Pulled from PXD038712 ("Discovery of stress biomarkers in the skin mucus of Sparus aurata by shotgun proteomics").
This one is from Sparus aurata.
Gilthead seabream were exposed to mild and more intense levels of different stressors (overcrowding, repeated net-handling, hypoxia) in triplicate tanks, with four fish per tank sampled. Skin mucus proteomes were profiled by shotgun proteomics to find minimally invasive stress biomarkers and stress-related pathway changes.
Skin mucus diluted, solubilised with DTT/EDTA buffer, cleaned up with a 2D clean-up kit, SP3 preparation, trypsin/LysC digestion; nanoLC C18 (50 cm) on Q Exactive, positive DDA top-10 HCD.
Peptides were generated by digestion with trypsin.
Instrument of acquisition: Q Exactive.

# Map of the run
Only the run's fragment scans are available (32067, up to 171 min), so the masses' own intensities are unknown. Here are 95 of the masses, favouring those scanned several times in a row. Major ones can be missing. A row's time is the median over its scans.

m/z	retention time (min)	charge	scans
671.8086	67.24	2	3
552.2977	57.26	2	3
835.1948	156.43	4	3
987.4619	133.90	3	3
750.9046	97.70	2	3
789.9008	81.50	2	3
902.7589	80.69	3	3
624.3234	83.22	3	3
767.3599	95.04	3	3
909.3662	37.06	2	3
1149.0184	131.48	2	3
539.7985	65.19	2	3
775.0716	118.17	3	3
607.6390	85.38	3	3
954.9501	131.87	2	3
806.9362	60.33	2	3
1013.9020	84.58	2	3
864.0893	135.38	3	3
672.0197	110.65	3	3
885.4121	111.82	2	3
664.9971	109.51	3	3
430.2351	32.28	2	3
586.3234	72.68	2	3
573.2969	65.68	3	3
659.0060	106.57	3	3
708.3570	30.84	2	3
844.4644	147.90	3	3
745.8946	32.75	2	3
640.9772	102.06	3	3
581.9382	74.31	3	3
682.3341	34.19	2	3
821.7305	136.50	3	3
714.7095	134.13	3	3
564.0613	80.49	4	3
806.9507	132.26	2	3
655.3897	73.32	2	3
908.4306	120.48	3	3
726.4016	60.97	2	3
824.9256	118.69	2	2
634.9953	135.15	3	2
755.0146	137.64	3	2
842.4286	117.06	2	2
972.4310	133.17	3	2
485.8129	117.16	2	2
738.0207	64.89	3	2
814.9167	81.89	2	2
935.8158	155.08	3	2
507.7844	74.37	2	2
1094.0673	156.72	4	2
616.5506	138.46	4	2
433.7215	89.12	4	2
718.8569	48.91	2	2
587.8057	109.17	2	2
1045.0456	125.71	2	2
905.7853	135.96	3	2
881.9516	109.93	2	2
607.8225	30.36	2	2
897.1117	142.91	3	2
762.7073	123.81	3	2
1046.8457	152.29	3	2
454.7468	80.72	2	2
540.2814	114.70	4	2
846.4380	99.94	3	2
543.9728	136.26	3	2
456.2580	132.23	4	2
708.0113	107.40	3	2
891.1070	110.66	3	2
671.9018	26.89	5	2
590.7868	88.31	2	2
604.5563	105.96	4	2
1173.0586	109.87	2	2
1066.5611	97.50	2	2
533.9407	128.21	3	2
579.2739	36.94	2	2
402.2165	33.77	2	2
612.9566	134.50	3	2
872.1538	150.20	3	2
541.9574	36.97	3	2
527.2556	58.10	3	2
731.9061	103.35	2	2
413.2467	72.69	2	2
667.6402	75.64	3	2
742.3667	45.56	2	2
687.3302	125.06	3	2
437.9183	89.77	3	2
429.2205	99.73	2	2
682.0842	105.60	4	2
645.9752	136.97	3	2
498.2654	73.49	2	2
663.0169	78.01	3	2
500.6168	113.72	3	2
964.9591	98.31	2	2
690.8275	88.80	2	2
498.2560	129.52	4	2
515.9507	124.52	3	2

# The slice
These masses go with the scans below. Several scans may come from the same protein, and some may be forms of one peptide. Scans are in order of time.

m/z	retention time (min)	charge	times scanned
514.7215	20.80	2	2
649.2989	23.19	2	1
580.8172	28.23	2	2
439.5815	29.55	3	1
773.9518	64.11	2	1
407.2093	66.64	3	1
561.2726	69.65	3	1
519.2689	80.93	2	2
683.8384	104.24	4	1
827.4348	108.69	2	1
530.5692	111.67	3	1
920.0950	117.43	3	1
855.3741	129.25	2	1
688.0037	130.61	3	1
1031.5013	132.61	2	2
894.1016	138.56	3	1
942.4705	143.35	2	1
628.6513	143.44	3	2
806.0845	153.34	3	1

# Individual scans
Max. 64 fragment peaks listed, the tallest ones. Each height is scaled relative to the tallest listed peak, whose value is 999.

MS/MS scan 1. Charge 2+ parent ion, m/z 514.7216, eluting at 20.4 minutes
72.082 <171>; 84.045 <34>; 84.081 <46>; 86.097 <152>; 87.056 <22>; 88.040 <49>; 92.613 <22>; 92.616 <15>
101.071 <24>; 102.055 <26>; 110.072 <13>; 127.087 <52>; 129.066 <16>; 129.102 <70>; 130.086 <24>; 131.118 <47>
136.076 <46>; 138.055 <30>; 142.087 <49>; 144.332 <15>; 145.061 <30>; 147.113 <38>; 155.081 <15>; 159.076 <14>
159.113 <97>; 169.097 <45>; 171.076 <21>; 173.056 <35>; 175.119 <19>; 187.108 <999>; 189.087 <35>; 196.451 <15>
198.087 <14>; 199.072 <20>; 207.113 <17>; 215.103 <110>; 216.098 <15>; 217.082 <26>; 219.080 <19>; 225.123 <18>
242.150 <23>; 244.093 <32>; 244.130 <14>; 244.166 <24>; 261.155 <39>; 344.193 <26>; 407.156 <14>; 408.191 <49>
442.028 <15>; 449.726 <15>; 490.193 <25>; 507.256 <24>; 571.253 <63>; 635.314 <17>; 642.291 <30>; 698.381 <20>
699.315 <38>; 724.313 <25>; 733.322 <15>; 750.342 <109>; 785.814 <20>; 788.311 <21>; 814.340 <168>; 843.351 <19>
First choice: DVDGAYM[+15.9949]NK
Confidence: 99%
Other possibilities: nothing close
Assigned peaks: 72.08 is immonium V, 84.08 is immonium K-NH3, 87.06 is immonium N, 88.04 is a_1, 101.07 is int(GA-CO), 129.07 is int(GA), 129.10 is y_1-H2O, 130.09 is y_1-NH3, 136.08 is immonium Y, 145.06 is int(DG-CO), 147.11 is y_1, 173.06 is int(DG), 187.11 is a_2, 215.10 is b_2, 244.09 is int(DGA), 244.13 is y_2-NH3, 261.16 is y_2, 344.19 is y_3-CH4SO, 407.16 is int(DGAY), 408.19 is y_3, 507.26 is y_4-CH4SO, 571.25 is y_4, 635.31 is y_6-CH4SO, 642.29 is y_5, 699.32 is y_6, 750.34 is y_7-CH4SO, 814.34 is y_7

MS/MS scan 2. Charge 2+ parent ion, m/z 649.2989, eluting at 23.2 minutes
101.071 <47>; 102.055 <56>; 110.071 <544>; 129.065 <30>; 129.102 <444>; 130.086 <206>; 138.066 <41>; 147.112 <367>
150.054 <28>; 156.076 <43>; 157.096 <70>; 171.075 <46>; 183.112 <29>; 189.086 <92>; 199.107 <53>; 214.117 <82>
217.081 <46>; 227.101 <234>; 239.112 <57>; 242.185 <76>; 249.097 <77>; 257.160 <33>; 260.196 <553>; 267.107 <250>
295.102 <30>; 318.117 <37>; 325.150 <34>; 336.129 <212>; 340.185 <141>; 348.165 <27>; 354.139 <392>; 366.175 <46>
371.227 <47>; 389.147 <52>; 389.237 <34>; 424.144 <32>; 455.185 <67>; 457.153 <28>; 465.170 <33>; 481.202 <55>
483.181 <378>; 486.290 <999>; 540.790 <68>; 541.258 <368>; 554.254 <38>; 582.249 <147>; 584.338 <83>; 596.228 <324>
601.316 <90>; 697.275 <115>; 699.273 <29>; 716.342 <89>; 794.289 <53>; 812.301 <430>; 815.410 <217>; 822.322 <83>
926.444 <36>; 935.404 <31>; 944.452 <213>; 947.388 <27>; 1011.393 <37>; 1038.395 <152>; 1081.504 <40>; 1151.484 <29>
First choice: SEHEVDDPELK
Confidence: 99%
Other possibilities: nothing close
Assigned peaks: 102.06 is immonium E, 110.07 is immonium H, 129.10 is y_1-H2O, 130.09 is y_1-NH3, 147.11 is y_1, 189.09 is a_2, 199.11 is int(PE-CO), 217.08 is b_2, 227.10 is int(PE), 239.11 is int(EH-CO), 242.19 is y_2-H2O, 249.10 is int(EH-H2O), 260.20 is y_2, 267.11 is int(EH), 336.13 is b_3-H2O, 340.19 is int(PEL), 348.17 is int(HEV-H2O), 354.14 is b_3, 366.18 is int(HEV), 371.23 is y_3-H2O, 389.24 is y_3, 455.19 is b_8 2+, 457.15 is int(DDPE), 465.17 is b_4-H2O, 481.20 is int(HEVD), 483.18 is b_4, 486.29 is y_4, 541.26 is y_9 2+, 554.25 is a_5, 582.25 is b_5, 601.32 is y_5, 697.28 is b_6, 716.34 is y_6, 794.29 is b_7-H2O, 812.30 is b_7, 815.41 is y_7, 926.44 is y_8-H2O, 944.45 is y_8, 1038.40 is b_9, 1081.50 is y_9, 1151.48 is b_10

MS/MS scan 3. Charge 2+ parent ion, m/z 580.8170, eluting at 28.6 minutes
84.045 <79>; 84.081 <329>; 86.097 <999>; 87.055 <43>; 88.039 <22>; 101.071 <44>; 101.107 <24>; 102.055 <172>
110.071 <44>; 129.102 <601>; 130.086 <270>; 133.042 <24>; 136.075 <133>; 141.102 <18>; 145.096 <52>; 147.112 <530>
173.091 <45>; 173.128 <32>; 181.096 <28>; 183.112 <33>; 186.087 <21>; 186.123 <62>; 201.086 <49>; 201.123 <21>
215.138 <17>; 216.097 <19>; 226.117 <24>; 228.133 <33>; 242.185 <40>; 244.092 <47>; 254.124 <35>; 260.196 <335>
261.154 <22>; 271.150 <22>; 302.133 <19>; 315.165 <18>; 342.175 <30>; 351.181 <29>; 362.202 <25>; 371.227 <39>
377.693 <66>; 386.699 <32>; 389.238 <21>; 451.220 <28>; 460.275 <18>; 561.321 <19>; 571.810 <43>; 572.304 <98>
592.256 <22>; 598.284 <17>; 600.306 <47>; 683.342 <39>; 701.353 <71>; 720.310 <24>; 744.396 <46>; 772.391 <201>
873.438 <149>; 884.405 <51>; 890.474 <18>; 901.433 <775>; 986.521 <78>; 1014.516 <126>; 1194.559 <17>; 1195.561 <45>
First choice: NRESLTAEIK
Confidence: 99%
Other possibilities: nothing close
Assigned peaks: 84.05 is immonium E-H2O, 84.08 is immonium K-NH3, 86.10 is immonium L/I, 87.06 is a_1, 101.11 is immonium K, 102.06 is immonium E, 129.10 is y_1-H2O, 130.09 is y_1-NH3, 145.10 is int(TA-CO), 147.11 is y_1, 173.09 is int(TA), 173.13 is int(SL-CO), 183.11 is int(SL-H2O), 201.09 is int(AE), 201.12 is int(SL), 215.14 is int(LT), 242.19 is y_2-H2O, 254.12 is b_2-NH3, 260.20 is y_2, 271.15 is b_2, 302.13 is int(TAE), 342.18 is b_6-H2O 2+, 351.18 is b_6 2+, 371.23 is y_3-H2O, 377.69 is b_7-H2O 2+, 386.70 is b_7 2+, 389.24 is y_3, 451.22 is b_8 2+, 460.28 is y_4, 561.32 is y_5, 571.81 is precursor-H2O 2+, 572.30 is precursor-NH3 2+, 600.31 is b_5, 683.34 is b_6-H2O, 701.35 is b_6, 744.40 is a_7, 772.39 is b_7, 873.44 is a_8, 884.41 is b_8-NH3, 890.47 is y_8, 901.43 is b_8, 986.52 is a_9, 1014.52 is b_9
Probable second peptide in the scan: INEGKPTLYQDDTNK, 3+, precursor 579.29. Ions: 228.13 is b_2, 261.15 is y_2, 362.20 is y_3, 592.26 is y_5, 720.31 is y_6, 1194.56 is y_10

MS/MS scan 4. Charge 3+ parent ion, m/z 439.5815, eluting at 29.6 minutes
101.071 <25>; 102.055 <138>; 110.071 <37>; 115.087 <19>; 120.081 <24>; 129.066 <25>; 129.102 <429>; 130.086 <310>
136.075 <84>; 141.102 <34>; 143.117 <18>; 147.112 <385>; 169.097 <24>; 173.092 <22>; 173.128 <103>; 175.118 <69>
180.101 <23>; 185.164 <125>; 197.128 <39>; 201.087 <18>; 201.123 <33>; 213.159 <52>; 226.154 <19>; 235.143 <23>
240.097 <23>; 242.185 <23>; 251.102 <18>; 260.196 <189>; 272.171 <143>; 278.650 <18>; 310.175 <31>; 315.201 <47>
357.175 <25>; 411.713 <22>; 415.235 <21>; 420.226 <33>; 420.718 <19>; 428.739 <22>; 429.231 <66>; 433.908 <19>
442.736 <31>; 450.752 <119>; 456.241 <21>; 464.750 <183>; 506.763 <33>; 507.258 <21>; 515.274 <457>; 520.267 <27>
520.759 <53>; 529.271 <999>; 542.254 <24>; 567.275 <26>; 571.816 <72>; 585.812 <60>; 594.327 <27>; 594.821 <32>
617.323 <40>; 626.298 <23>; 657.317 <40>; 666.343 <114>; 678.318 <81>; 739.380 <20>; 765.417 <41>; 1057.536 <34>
Against scan 3, the neutral mass is about 156.10 Da heavier. The peaks in common include that scan's y_1 and y_2. Shifted by that mass, divided by the ion's charge: that scan's b_6 2+ to 429.23 (b_7 2+ here), b_7 2+ to 464.75 (b_8 2+ here), b_8 to 1057.54 (b_9 here), b_8 2+ to 529.27 (b_9 2+ here).
First choice: RNRESLTAEIK
Confidence: 99%
Other possibilities: nothing close
Assigned peaks: 102.06 is immonium E, 129.10 is y_1-H2O, 130.09 is y_1-NH3, 147.11 is y_1, 173.09 is int(TA), 173.13 is int(SL-CO), 201.09 is int(AE), 201.12 is int(SL), 242.19 is y_2-H2O, 260.20 is y_2, 278.65 is b_4 2+, 420.23 is b_7-H2O 2+, 420.72 is b_7-NH3 2+, 429.23 is b_7 2+, 433.91 is precursor-NH3 3+, 456.24 is b_8-NH3 2+, 464.75 is b_8 2+, 520.27 is b_9-H2O 2+, 520.76 is b_9-NH3 2+, 529.27 is b_9 2+, 571.82 is y_10-H2O 2+, 585.81 is b_10 2+, 626.30 is b_5-NH3, 739.38 is b_6-NH3, 1057.54 is b_9

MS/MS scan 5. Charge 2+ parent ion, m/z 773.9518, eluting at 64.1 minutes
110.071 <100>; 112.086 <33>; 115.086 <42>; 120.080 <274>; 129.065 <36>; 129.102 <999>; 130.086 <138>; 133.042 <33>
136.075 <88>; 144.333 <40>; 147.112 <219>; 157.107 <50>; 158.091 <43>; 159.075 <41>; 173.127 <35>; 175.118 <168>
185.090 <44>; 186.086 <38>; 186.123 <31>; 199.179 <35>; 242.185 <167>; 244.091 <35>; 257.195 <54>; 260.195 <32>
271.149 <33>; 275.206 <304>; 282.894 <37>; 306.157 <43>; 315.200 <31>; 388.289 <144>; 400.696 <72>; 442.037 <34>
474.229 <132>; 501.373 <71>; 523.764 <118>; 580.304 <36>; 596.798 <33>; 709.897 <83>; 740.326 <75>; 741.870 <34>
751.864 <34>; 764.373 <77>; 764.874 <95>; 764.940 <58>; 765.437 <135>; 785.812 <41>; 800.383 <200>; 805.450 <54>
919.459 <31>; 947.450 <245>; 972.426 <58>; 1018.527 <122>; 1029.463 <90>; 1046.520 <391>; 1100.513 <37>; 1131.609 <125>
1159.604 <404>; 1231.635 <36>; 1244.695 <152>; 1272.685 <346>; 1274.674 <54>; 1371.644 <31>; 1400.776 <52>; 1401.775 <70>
First choice: RATVENEFVLLKK
Confidence: 99%
Other possibilities: nothing close
Assigned peaks: 112.09 is immonium R-NH3, 120.08 is immonium F, 129.10 is y_1-H2O, 130.09 is y_1-NH3, 147.11 is y_1, 242.19 is int(LK), 244.09 is int(EN), 257.20 is y_2-H2O, 275.21 is y_2, 388.29 is y_3, 400.70 is b_7 2+, 474.23 is b_8 2+, 501.37 is y_4, 523.76 is b_9 2+, 580.30 is b_10 2+, 764.94 is precursor-H2O 2+, 765.44 is precursor-NH3 2+, 800.38 is b_7, 919.46 is a_8, 947.45 is b_8, 1018.53 is a_9, 1046.52 is b_9, 1131.61 is a_10, 1159.60 is b_10, 1244.70 is a_11, 1272.69 is b_11, 1400.78 is b_12, 1401.78 is b_12 M+1

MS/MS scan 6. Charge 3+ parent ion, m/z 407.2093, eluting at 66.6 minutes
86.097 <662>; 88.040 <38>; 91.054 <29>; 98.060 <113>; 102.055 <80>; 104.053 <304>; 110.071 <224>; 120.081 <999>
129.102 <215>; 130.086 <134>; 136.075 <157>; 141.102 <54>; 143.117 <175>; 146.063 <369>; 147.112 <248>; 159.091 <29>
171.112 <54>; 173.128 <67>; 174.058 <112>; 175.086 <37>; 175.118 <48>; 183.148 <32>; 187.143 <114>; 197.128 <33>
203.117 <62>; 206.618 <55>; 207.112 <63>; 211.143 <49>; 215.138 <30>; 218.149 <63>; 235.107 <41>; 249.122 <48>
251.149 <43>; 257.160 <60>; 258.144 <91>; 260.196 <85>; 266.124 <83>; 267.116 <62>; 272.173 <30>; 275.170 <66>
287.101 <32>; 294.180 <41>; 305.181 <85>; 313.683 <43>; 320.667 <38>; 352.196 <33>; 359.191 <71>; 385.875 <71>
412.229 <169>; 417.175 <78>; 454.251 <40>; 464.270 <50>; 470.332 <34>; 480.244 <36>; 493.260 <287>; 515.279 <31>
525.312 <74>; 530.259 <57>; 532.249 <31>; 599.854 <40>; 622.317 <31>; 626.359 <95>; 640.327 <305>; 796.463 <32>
First choice: M[+15.9949]FEGLTLHQK
Confidence: 99%
Other possibilities: nothing close
Assigned peaks: 86.10 is immonium L/I, 102.06 is immonium E, 104.05 is immonium M, 110.07 is immonium H, 120.08 is immonium F, 129.10 is y_1-H2O, 130.09 is y_1-NH3, 143.12 is int(GL-CO), 147.11 is y_1, 171.11 is int(GL), 187.14 is int(LT-CO), 197.13 is int(LT-H2O), 206.62 is y_3 2+, 215.14 is int(LT), 251.15 is int(LH), 257.16 is y_2-H2O, 258.14 is y_2-NH3, 266.12 is int(HQ), 267.12 is a_2, 275.17 is y_2, 313.68 is y_5 2+, 352.20 is int(TLH), 385.88 is precursor-CH4SO 3+, 412.23 is y_3, 417.18 is b_4-CH4SO, 454.25 is y_8-H2O 2+, 525.31 is y_4, 530.26 is b_5-CH4SO, 626.36 is y_5, 796.46 is y_7

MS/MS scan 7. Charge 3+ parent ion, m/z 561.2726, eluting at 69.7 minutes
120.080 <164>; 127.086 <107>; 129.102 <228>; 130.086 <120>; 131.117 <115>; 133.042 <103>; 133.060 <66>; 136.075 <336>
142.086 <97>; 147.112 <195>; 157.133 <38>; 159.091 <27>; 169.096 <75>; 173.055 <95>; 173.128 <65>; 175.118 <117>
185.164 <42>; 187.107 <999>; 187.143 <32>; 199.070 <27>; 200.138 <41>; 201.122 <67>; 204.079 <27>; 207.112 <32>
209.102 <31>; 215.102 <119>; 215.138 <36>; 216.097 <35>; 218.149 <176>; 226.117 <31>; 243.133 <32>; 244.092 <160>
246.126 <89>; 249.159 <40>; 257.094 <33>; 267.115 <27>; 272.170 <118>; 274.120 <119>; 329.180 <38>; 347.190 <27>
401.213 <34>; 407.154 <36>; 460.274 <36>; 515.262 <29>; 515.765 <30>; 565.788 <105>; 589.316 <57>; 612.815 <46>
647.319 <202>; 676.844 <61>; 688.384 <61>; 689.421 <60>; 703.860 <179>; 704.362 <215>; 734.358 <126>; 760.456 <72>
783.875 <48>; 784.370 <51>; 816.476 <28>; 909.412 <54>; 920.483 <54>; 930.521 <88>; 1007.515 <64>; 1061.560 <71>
Relative to scan 1, this peptide measures about 653.37 Da heavier. The peaks in common include that scan's b_2 and y_1. Shifted by that mass: scan 1's y_3 to 1061.56 (y_9 here).
First choice: DVDGAYMNKVELEAK
Confidence: 99%
Other possibilities: nothing close
Assigned peaks: 129.10 is y_1-H2O, 130.09 is y_1-NH3, 136.08 is immonium Y, 147.11 is y_1, 173.06 is int(DG), 187.11 is a_2, 200.14 is y_2-H2O, 201.12 is y_2-NH3, 215.10 is b_2, 215.14 is int(EL-CO), 218.15 is y_2, 243.13 is int(EL), 244.09 is int(DGA), 329.18 is y_3-H2O, 347.19 is y_3, 407.15 is int(DGAY), 460.27 is y_4, 589.32 is y_5, 612.82 is y_10 2+, 676.84 is y_12 2+, 688.38 is y_6, 734.36 is y_13 2+, 816.48 is y_7, 930.52 is y_8, 1061.56 is y_9

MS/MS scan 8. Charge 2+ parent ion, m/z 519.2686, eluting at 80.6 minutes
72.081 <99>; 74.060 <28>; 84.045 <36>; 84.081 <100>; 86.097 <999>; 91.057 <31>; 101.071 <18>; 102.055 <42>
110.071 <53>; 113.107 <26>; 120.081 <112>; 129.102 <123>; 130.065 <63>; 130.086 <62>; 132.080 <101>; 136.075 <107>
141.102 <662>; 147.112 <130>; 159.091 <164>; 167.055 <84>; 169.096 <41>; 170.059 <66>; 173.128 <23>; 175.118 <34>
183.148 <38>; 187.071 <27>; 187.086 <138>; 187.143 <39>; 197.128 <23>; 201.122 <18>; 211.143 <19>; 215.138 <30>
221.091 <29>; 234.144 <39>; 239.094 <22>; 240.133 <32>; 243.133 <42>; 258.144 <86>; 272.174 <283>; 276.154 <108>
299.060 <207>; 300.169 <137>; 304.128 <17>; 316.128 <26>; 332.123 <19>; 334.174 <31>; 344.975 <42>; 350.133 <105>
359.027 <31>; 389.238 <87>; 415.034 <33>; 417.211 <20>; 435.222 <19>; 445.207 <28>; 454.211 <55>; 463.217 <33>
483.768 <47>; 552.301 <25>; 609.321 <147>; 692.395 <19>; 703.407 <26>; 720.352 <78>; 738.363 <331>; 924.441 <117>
First choice: LWEGYLEK
Confidence: 99%
Other possibilities: nothing close
Assigned peaks: 84.05 is immonium E-H2O, 84.08 is immonium K-NH3, 86.10 is immonium L/I, 102.06 is immonium E, 129.10 is y_1-H2O, 130.09 is y_1-NH3, 136.08 is immonium Y, 147.11 is y_1, 159.09 is immonium W, 187.07 is int(EG), 215.14 is int(LE-CO), 221.09 is int(GY), 243.13 is int(LE), 258.14 is y_2-H2O, 272.17 is a_2, 276.15 is y_2, 300.17 is b_2, 316.13 is int(WE), 332.12 is int(EGY-H2O), 334.17 is int(GYL), 350.13 is int(EGY), 389.24 is y_3, 454.21 is y_7-NH3 2+, 463.22 is int(EGYL), 552.30 is y_4, 609.32 is y_5, 720.35 is y_6-H2O, 738.36 is y_6, 924.44 is y_7

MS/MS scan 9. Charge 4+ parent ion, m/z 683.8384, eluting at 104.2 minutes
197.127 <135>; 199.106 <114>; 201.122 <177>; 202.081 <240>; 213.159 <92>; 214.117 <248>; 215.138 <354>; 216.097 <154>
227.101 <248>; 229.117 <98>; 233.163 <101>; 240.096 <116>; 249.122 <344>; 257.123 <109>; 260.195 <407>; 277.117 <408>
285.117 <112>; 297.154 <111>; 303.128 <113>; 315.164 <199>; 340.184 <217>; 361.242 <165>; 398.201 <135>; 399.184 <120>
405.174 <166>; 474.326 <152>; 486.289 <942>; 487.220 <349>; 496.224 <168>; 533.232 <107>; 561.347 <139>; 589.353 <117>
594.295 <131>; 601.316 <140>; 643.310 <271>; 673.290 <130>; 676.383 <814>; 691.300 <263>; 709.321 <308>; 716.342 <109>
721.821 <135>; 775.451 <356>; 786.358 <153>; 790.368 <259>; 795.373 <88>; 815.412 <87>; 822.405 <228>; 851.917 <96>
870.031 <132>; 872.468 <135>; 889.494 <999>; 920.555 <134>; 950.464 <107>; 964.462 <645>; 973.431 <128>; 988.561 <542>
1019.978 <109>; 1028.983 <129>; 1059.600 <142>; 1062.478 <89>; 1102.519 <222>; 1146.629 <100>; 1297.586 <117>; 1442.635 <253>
Against scan 2, the neutral mass is about 1434.74 Da heavier. Shared peaks include that scan's y_2, y_4, y_5, y_6 and y_7.
First choice: ITNSLFEPELYKSEHEVDDPELK
Confidence: 90%
Other possibilities: nothing close
Assigned peaks: 197.13 is b_2-H2O, 215.14 is b_2, 260.20 is y_2, 285.12 is int(TNS-H2O), 297.15 is int(NSL-H2O), 303.13 is int(TNS), 315.16 is int(NSL), 340.18 is int(PEL), 398.20 is b_4-H2O, 399.18 is b_4-NH3, 486.29 is y_4, 601.32 is y_5, 643.31 is y_16 3+, 716.34 is y_6, 786.36 is y_13-NH3 2+, 815.41 is y_7, 964.46 is y_16 2+, 1019.98 is y_17-H2O 2+, 1028.98 is y_17 2+, 1102.52 is y_18 2+, 1297.59 is y_11
Probable second peptide in the scan: FEQQSAVNSAVNVSDLTLK, 3+, precursor 684.02. Ions: 277.12 is b_2, 361.24 is y_3, 405.17 is b_3, 474.33 is y_4, 533.23 is b_4, 589.35 is y_5, 676.38 is y_6, 691.30 is b_6, 775.45 is y_7, 790.37 is b_7, 889.49 is y_8, 988.56 is y_9, 1059.60 is y_10, 1062.48 is b_10, 1146.63 is y_11

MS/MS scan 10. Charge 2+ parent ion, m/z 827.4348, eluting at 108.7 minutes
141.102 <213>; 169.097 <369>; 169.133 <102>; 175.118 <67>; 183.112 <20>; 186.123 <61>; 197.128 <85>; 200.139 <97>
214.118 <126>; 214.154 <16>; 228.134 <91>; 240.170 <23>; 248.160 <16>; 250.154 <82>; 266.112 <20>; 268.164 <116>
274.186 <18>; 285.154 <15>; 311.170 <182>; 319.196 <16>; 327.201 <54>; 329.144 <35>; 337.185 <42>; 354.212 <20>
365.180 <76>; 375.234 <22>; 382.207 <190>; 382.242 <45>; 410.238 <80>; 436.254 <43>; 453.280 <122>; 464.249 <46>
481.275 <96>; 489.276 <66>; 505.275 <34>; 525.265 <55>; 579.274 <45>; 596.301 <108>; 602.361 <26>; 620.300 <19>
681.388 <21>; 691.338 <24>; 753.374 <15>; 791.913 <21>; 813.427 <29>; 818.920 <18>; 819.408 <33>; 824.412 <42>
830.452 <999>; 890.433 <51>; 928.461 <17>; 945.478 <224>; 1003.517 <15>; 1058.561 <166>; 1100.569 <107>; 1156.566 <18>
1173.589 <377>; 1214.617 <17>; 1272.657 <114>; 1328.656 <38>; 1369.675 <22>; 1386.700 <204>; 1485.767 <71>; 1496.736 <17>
First choice: no reliable match

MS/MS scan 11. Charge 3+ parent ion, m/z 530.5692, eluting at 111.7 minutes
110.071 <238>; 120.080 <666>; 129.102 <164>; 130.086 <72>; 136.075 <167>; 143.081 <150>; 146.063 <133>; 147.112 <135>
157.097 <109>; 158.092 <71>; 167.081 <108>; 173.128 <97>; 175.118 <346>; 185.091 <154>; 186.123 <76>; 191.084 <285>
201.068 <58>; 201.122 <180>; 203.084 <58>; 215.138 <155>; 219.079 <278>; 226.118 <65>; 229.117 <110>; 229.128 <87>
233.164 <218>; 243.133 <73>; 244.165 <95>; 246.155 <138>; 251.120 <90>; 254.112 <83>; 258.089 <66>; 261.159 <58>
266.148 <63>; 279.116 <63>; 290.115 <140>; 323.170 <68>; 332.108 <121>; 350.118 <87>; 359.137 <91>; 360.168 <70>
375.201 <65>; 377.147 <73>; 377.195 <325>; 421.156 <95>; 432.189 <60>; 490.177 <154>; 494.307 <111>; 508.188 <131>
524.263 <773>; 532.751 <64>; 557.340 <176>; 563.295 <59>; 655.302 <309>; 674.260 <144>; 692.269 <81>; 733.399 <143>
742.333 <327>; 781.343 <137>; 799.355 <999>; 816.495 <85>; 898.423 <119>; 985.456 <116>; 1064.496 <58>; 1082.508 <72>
First choice: MSMASPSVGSMFMAR
Confidence: 99%
Other possibilities: nothing close
Assigned peaks: 120.08 is immonium F, 129.10 is int(VG-CO), 157.10 is int(VG), 158.09 is y_1-NH3, 167.08 is int(SP-H2O), 175.12 is y_1, 185.09 is int(SP), 191.08 is a_2, 201.07 is b_2-H2O, 203.08 is int(MA), 219.08 is b_2, 229.13 is y_2-NH3, 246.16 is y_2, 251.12 is int(MF-CO), 279.12 is int(MF), 290.12 is int(SMA), 332.11 is b_3-H2O, 350.12 is b_3, 360.17 is y_3-NH3, 377.15 is int(SMAS), 377.20 is y_3, 421.16 is b_4, 490.18 is b_5-H2O, 508.19 is b_5, 524.26 is y_4, 532.75 is y_10-H2O 2+, 655.30 is y_5, 674.26 is b_7-H2O, 692.27 is b_7, 742.33 is y_6, 781.34 is y_7-H2O, 799.36 is y_7, 898.42 is y_8, 985.46 is y_9, 1064.50 is y_10-H2O, 1082.51 is y_10

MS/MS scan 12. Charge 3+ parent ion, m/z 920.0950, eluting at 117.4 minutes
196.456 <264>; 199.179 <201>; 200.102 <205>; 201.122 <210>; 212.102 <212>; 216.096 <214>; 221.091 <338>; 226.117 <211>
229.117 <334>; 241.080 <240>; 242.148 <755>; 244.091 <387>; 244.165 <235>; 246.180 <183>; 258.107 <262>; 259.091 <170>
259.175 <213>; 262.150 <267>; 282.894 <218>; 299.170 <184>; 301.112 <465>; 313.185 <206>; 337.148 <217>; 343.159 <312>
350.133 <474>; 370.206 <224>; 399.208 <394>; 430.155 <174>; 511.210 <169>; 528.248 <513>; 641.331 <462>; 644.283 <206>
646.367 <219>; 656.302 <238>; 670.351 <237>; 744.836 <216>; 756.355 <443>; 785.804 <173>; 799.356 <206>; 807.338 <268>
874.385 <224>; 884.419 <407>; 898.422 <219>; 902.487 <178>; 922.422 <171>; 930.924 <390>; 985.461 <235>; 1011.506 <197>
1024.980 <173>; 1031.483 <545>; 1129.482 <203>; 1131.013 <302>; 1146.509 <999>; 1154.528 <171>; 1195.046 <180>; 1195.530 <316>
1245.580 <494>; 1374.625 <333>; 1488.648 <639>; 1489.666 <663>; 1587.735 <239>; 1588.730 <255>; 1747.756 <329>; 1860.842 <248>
First choice: AGLQEGDQVLC[+57.0215]VNEVDFQDIEHSR
Confidence: 99%
Other possibilities: nothing close
Assigned peaks: 201.12 is int(EV-CO), 216.10 is int(DQ-CO), 229.12 is int(EV), 242.15 is b_3, 244.09 is int(DQ), 258.11 is int(QE), 262.15 is y_2, 299.17 is int(GLQ), 301.11 is int(GDQ), 343.16 is int(DQV), 370.21 is b_4, 399.21 is y_3, 430.16 is int(QEGD), 528.25 is y_4, 641.33 is y_5, 744.84 is y_12 2+, 756.36 is y_6, 799.36 is b_8, 874.39 is y_14 2+, 884.42 is y_7, 898.42 is b_9, 922.42 is y_15-NH3 2+, 930.92 is y_15 2+, 1011.51 is b_10, 1031.48 is y_8, 1129.48 is y_9-NH3, 1146.51 is y_9, 1195.05 is y_20 2+, 1245.58 is y_10, 1374.63 is y_11, 1488.65 is y_12, 1587.74 is y_13, 1588.73 is y_13 M+1, 1747.76 is y_14, 1860.84 is y_15

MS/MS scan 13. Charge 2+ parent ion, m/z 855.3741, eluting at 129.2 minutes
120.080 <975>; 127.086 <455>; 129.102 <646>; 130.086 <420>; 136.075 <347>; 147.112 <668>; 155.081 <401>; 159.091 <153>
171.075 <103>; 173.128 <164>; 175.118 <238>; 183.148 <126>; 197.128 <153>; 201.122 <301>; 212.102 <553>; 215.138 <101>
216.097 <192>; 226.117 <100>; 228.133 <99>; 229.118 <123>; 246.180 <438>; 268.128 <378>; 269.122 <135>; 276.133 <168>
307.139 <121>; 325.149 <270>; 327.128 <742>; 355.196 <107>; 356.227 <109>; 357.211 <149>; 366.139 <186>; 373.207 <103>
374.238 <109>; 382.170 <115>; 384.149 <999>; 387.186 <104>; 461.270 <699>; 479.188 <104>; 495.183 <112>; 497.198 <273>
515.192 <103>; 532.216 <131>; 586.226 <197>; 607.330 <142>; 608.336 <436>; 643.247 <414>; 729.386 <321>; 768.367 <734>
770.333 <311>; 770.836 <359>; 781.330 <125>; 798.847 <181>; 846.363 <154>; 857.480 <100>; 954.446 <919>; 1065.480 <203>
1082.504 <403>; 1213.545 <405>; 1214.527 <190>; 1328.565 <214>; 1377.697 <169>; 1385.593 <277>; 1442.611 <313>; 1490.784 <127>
First choice: [+42.0106]-AGPGGDMQWC[+57.0215]FSQVK
Confidence: 99%
Other possibilities: nothing close
Assigned peaks: 120.08 is immonium F, 127.09 is int(GP-CO), 129.10 is y_1-H2O, 130.09 is y_1-NH3, 147.11 is y_1, 155.08 is int(GP), 159.09 is immonium W, 171.08 is b_2, 212.10 is int(GPG), 216.10 is int(SQ), 228.13 is int(QV), 246.18 is y_2, 268.13 is b_3, 269.12 is int(GPGG), 307.14 is b_4-H2O, 325.15 is b_4, 327.13 is int(PGGD), 356.23 is y_3-H2O, 357.21 is y_3-NH3, 374.24 is y_3, 382.17 is b_5, 461.27 is y_4, 479.19 is b_6-H2O, 497.20 is b_6, 586.23 is int(PGGDMQ), 608.34 is y_5, 768.37 is y_6, 770.33 is y_13 2+, 770.84 is y_13 2+ M+1, 798.85 is y_14 2+, 846.36 is precursor-H2O 2+, 954.45 is y_7, 1065.48 is y_8-NH3, 1082.50 is y_8, 1213.55 is y_9, 1328.57 is y_10, 1385.59 is y_11, 1442.61 is y_12

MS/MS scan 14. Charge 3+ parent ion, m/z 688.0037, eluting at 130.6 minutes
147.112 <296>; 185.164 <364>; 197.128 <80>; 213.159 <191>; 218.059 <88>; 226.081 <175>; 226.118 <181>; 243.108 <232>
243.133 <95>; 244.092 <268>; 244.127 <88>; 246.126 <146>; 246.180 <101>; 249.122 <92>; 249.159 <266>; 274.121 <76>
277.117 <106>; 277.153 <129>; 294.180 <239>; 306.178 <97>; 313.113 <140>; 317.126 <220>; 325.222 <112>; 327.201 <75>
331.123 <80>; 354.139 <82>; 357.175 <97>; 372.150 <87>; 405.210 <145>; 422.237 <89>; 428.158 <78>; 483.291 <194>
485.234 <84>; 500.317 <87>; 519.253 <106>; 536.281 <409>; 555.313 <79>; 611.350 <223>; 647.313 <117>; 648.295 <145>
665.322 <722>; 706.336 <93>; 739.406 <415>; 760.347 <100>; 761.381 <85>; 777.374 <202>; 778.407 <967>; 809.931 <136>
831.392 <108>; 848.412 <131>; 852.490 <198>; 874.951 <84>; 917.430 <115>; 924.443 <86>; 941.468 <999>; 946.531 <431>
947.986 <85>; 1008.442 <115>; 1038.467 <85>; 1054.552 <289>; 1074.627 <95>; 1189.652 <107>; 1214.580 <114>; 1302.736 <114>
First choice: VLNESYAAC[+57.0215]LYLENQFK
Confidence: 99%
Other possibilities: nothing close
Assigned peaks: 147.11 is y_1, 185.16 is a_2, 213.16 is b_2, 226.08 is int(NE-H2O), 243.11 is int(NQ), 243.13 is int(LE), 244.09 is int(NE), 246.13 is int(C[+57.0215]L-CO), 274.12 is int(C[+57.0215]L), 277.15 is y_2-NH3, 294.18 is y_2, 313.11 is int(NES-H2O), 327.20 is b_3, 331.12 is int(NES), 354.14 is int(ENQ-H2O), 357.18 is int(LNE), 372.15 is int(ENQ), 405.21 is y_3-NH3, 422.24 is y_3, 485.23 is int(LENQ), 519.25 is y_4-NH3, 536.28 is y_4, 647.31 is y_5-H2O, 648.30 is y_5-NH3, 665.32 is y_5, 706.34 is b_6, 760.35 is b_7-NH3, 761.38 is y_6-NH3, 777.37 is b_7, 778.41 is y_6, 831.39 is b_8-NH3, 848.41 is b_8, 924.44 is y_7-NH3, 941.47 is y_7, 1008.44 is b_9, 1054.55 is y_8, 1214.58 is y_9
Probable second peptide in the scan: KPVSAQQLFEC[+57.0215]GVLDKPTFNQLVK, 4+, precursor 687.37. Ions: 246.18 is y_2, 325.22 is b_3, 483.29 is b_5, 611.35 is b_6, 739.41 is b_7, 852.49 is b_8, 946.53 is y_8, 1074.63 is y_9, 1189.65 is y_10, 1302.74 is y_11

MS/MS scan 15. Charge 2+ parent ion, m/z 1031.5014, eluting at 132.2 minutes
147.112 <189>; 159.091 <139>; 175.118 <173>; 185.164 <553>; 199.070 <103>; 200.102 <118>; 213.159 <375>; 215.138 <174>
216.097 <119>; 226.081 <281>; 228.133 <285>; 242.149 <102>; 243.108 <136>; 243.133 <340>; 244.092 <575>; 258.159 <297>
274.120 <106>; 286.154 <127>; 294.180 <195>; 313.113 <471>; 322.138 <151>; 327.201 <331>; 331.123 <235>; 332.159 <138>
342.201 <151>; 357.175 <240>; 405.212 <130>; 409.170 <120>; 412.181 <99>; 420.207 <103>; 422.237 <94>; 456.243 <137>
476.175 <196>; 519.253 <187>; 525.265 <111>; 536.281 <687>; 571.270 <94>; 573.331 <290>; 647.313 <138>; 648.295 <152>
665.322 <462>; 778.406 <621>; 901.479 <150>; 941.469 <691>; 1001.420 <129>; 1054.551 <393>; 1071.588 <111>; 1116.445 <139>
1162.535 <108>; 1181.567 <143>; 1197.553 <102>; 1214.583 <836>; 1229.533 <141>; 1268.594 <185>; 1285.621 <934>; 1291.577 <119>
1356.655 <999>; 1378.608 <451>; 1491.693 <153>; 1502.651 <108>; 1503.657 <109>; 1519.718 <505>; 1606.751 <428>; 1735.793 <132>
Same neutral mass as scan 14, in a different charge state, but 2 min later. Shared peaks include that scan's y_2, y_3, y_4, y_5, y_6, y_7, y_8 and y_9.
First choice: VLNESYAAC[+57.0215]LYLENQFK
Confidence: 99%
Other possibilities: nothing close
Assigned peaks: 147.11 is y_1, 185.16 is a_2, 213.16 is b_2, 215.14 is int(LE-CO), 216.10 is int(NE-CO), 226.08 is int(NE-H2O), 228.13 is int(LN), 243.11 is int(NQ), 243.13 is int(LE), 244.09 is int(NE), 274.12 is int(C[+57.0215]L), 294.18 is y_2, 313.11 is int(NES-H2O), 322.14 is int(SYA), 327.20 is b_3, 331.12 is int(NES), 357.18 is int(LNE), 405.21 is y_3-NH3, 422.24 is y_3, 456.24 is b_4, 519.25 is y_4-NH3, 525.27 is b_5-H2O, 536.28 is y_4, 647.31 is y_5-H2O, 648.30 is y_5-NH3, 665.32 is y_5, 778.41 is y_6, 941.47 is y_7, 1054.55 is y_8, 1197.55 is y_9-NH3, 1214.58 is y_9, 1268.59 is y_10-NH3, 1285.62 is y_10, 1356.66 is y_11, 1519.72 is y_12, 1606.75 is y_13, 1735.79 is y_14

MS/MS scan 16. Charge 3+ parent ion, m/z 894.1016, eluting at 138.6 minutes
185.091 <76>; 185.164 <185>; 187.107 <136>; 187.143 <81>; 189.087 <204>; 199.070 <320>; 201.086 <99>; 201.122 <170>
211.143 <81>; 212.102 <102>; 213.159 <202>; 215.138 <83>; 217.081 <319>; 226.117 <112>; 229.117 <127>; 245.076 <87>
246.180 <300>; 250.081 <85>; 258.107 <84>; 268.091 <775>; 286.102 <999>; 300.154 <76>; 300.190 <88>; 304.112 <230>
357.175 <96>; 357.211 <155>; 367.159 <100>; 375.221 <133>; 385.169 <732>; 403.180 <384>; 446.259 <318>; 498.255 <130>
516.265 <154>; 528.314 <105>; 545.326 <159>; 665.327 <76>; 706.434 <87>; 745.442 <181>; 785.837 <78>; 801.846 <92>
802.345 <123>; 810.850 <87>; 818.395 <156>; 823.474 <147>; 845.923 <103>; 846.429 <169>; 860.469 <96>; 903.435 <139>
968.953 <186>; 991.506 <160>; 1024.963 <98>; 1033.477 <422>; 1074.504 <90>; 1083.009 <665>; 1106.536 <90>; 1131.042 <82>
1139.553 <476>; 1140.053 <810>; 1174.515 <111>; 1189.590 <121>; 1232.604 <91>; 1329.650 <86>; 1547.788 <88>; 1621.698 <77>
First choice: DTSVIVEMDNSRNLDMDSIVAEVK
Confidence: 99%
Other possibilities: nothing close
Assigned peaks: 185.16 is int(VI-CO), 187.11 is int(SV), 189.09 is a_2, 199.07 is b_2-H2O, 201.09 is int(AE), 201.12 is int(SI), 213.16 is int(VI), 217.08 is b_2, 229.12 is int(VE), 246.18 is y_2, 286.10 is b_3-H2O, 300.15 is int(VAE), 300.19 is int(SVI), 304.11 is b_3, 357.21 is y_3-H2O, 375.22 is y_3, 385.17 is b_4-H2O, 403.18 is b_4, 446.26 is y_4, 498.26 is b_5-H2O, 516.27 is b_5, 545.33 is y_5, 745.44 is y_7, 845.92 is y_15 2+, 846.43 is y_15 2+ M+1, 860.47 is y_8, 903.44 is y_16 2+, 968.95 is y_17 2+, 991.51 is y_9, 1024.96 is y_18-NH3 2+, 1033.48 is y_18 2+, 1074.50 is y_19-NH3 2+, 1083.01 is y_19 2+, 1106.54 is y_10, 1131.04 is y_20-NH3 2+, 1139.55 is y_20 2+, 1140.05 is y_20 2+ M+1, 1232.60 is y_22 2+

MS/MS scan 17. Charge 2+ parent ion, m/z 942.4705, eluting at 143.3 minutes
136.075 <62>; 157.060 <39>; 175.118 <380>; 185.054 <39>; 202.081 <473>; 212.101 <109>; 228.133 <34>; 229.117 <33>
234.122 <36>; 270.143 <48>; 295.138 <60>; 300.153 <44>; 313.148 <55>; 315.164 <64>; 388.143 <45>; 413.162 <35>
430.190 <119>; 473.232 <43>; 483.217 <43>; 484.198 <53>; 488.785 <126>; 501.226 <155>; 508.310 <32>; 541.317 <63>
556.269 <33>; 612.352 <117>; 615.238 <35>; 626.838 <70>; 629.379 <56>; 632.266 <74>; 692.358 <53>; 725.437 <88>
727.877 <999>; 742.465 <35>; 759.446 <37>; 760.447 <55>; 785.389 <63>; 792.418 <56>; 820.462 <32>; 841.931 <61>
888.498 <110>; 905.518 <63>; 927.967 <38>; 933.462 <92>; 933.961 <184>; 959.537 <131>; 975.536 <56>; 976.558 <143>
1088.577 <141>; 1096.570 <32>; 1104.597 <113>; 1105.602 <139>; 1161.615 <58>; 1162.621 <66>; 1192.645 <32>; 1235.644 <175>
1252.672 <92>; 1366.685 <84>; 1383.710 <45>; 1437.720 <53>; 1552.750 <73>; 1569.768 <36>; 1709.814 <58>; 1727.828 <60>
First choice: SNIDAMFEAYIANLRR
Confidence: 90%
Other possibilities: nothing close
Assigned peaks: 136.08 is immonium Y, 175.12 is y_1, 185.05 is b_2-NH3, 202.08 is b_2, 228.13 is int(NI), 229.12 is int(ID), 300.15 is int(IDA), 315.16 is b_3, 413.16 is b_4-NH3, 430.19 is b_4, 473.23 is a_5, 483.22 is b_5-H2O, 484.20 is b_5-NH3, 488.79 is y_8 2+, 501.23 is b_5, 541.32 is y_4-NH3, 612.35 is y_5-NH3, 615.24 is b_6-NH3, 626.84 is y_10 2+, 629.38 is y_5, 632.27 is b_6, 692.36 is y_11 2+, 725.44 is y_6-NH3, 727.88 is y_12 2+, 742.47 is y_6, 785.39 is y_13 2+, 841.93 is y_14 2+, 888.50 is y_7-NH3, 905.52 is y_7, 933.46 is precursor-H2O 2+, 933.96 is precursor-NH3 2+, 959.54 is y_8-NH3, 976.56 is y_8, 1088.58 is y_9-NH3, 1105.60 is y_9, 1235.64 is y_10-NH3, 1252.67 is y_10, 1366.69 is y_11-NH3, 1383.71 is y_11, 1437.72 is y_12-NH3, 1552.75 is y_13-NH3, 1569.77 is y_13, 1709.81 is b_15

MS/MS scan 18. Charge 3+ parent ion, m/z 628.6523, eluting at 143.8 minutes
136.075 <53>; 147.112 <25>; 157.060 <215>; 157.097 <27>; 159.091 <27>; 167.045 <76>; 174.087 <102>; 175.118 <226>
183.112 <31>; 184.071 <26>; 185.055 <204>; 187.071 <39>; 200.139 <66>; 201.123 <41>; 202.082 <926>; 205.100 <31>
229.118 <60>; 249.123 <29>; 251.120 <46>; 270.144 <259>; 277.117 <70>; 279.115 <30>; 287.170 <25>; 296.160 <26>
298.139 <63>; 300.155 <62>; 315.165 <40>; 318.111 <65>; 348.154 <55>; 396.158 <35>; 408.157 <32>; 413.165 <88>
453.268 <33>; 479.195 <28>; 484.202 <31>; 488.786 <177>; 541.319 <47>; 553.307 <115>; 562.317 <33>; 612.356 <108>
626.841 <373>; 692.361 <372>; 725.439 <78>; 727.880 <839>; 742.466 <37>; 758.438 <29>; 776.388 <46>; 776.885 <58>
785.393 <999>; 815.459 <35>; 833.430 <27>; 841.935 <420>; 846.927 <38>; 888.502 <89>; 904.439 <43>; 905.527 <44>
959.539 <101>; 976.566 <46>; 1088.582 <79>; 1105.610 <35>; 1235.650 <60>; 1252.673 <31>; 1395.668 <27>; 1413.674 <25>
The same neutral mass as scan 17, at another charge and at about the same time. Shared peaks include that scan's y_8 2+, y_9, y_10, y_10 2+, y_11 2+, y_12 2+, y_13 2+ and y_14 2+.
First choice: SNIDAMFEAYIANLRR
Confidence: 99%
Other possibilities: nothing close
Assigned peaks: 136.08 is immonium Y, 174.09 is a_2, 175.12 is y_1, 184.07 is b_2-H2O, 185.06 is b_2-NH3, 187.07 is int(DA), 201.12 is int(ID-CO), 202.08 is b_2, 229.12 is int(ID), 249.12 is int(FE-CO), 251.12 is int(MF-CO), 277.12 is int(FE), 279.12 is int(MF), 287.17 is a_3, 298.14 is b_3-NH3, 300.16 is int(IDA), 315.17 is b_3, 318.11 is int(DAM), 348.15 is int(FEA), 408.16 is int(MFE), 413.17 is b_4-NH3, 453.27 is y_7 2+, 479.20 is int(AMFE), 484.20 is b_5-NH3, 488.79 is y_8 2+, 541.32 is y_4-NH3, 553.31 is y_9 2+, 612.36 is y_5-NH3, 626.84 is y_10 2+, 692.36 is y_11 2+, 725.44 is y_6-NH3, 727.88 is y_12 2+, 742.47 is y_6, 776.39 is y_13-H2O 2+, 776.89 is y_13-NH3 2+, 785.39 is y_13 2+, 841.94 is y_14 2+, 888.50 is y_7-NH3, 905.53 is y_7, 959.54 is y_8-NH3, 976.57 is y_8, 1088.58 is y_9-NH3, 1105.61 is y_9, 1235.65 is y_10-NH3, 1252.67 is y_10

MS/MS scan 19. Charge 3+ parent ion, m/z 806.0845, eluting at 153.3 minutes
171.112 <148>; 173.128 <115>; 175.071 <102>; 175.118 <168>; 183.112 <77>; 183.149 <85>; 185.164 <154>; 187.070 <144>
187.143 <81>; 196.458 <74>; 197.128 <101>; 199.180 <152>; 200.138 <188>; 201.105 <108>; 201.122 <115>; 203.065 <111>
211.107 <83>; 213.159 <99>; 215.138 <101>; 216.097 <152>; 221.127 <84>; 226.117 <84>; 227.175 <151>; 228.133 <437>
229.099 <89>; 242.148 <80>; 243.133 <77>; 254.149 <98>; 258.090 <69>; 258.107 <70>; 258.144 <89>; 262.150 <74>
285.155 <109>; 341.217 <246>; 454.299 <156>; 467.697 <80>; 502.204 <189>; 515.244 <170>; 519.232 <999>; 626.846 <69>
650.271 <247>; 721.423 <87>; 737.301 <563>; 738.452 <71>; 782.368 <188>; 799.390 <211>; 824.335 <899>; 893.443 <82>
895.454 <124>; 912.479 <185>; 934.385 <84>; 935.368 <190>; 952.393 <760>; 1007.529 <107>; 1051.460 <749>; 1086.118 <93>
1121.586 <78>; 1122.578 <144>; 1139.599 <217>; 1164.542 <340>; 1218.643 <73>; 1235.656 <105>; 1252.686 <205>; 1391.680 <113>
First choice: ADTNLGNILLNIIVQSSMPC[+57.0215]SR
Confidence: 99%
Other possibilities: nothing close
Assigned peaks: 171.11 is int(LG), 175.07 is int(SS), 175.12 is y_1, 185.16 is int(IV-CO), 187.07 is b_2, 199.18 is int(IL-CO), 200.14 is int(NL-CO), 201.11 is int(MP-CO), 213.16 is int(IV), 216.10 is int(TN), 227.18 is int(IL), 228.13 is int(NL), 229.10 is int(MP), 258.09 is int(PC[+57.0215]), 262.15 is y_2, 285.16 is int(NLG), 341.22 is int(NIL), 454.30 is int(NILL), 467.70 is y_8-H2O 2+, 502.20 is y_4-NH3, 515.24 is b_5, 519.23 is y_4, 650.27 is y_5, 737.30 is y_6, 782.37 is b_8-NH3, 799.39 is b_8, 824.34 is y_7, 895.45 is b_9-NH3, 912.48 is b_9, 934.39 is y_8-H2O, 935.37 is y_8-NH3, 952.39 is y_8, 1051.46 is y_9, 1121.59 is b_11-H2O, 1122.58 is b_11-NH3, 1139.60 is b_11, 1164.54 is y_10, 1235.66 is b_12-NH3, 1252.69 is b_12, 1391.68 is y_12

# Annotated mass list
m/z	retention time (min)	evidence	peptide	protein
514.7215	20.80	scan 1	DVDGAYM[+15.9949]NK	Keratin 5 (A0A671UA90) (or a close relative)
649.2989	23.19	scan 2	SEHEVDDPELK	pa2g4b
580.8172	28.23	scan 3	NRESLTAEIK	Glutathione S-transferase rho (A0A671U158)
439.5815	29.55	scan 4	RNRESLTAEIK	Glutathione S-transferase rho (A0A671U158)
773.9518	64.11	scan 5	RATVENEFVLLKK	Keratin 5 (A0A671UA90) (or a close relative)
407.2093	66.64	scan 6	M[+15.9949]FEGLTLHQK	Glutathione S-transferase rho (A0A671U158)
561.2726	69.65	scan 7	DVDGAYMNKVELEAK	Keratin 5 (A0A671UA90) (or a close relative)
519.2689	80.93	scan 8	LWEGYLEK	Glutathione S-transferase rho (A0A671U158)
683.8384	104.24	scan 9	ITNSLFEPELYKSEHEVDDPELK	pa2g4b
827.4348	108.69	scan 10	unlabelled	-
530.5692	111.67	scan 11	MSMASPSVGSMFMAR	Keratin 5 (A0A671UA90) (or a close relative)
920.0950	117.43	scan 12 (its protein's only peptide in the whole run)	AGLQEGDQVLC[+57.0215]VNEVDFQDIEHSR	PDZD11 (rests on one peptide)
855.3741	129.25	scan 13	[+42.0106]-AGPGGDMQWC[+57.0215]FSQVK	ppp2r2ab
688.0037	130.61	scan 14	VLNESYAAC[+57.0215]LYLENQFK	a variant or close relative of Glutathione S-transferase rho (A0A671U158)
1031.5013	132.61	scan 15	VLNESYAAC[+57.0215]LYLENQFK	a variant or close relative of Glutathione S-transferase rho (A0A671U158)
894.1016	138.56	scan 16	DTSVIVEMDNSRNLDMDSIVAEVK	Keratin 5 (A0A671UA90) (or a close relative)
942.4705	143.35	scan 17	SNIDAMFEAYIANLRR	Keratin 5 (A0A671UA90) (or a close relative)
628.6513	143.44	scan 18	SNIDAMFEAYIANLRR	Keratin 5 (A0A671UA90) (or a close relative)
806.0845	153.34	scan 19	ADTNLGNILLNIIVQSSMPC[+57.0215]SR	NUP50

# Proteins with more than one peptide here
- Scans 1, 5, 7, 11, 16, 17 and 18: 6 peptides of Keratin 5 (LOC115584555, A0A671UA90). These scans cover residues 58-72, 201-216, 253-280 and 308-331 of its 561 residues.
- Scans 2 and 9: 2 peptides of Proliferation-associated 2G4, b (pa2g4b, A0A671VN43). These scans cover residues 333-355 of its 392 residues.
- Scans 3, 4, 6, 8, 14 and 15: 5 peptides of Glutathione S-transferase rho (LOC115579343, A0A671U158) or of its close relatives.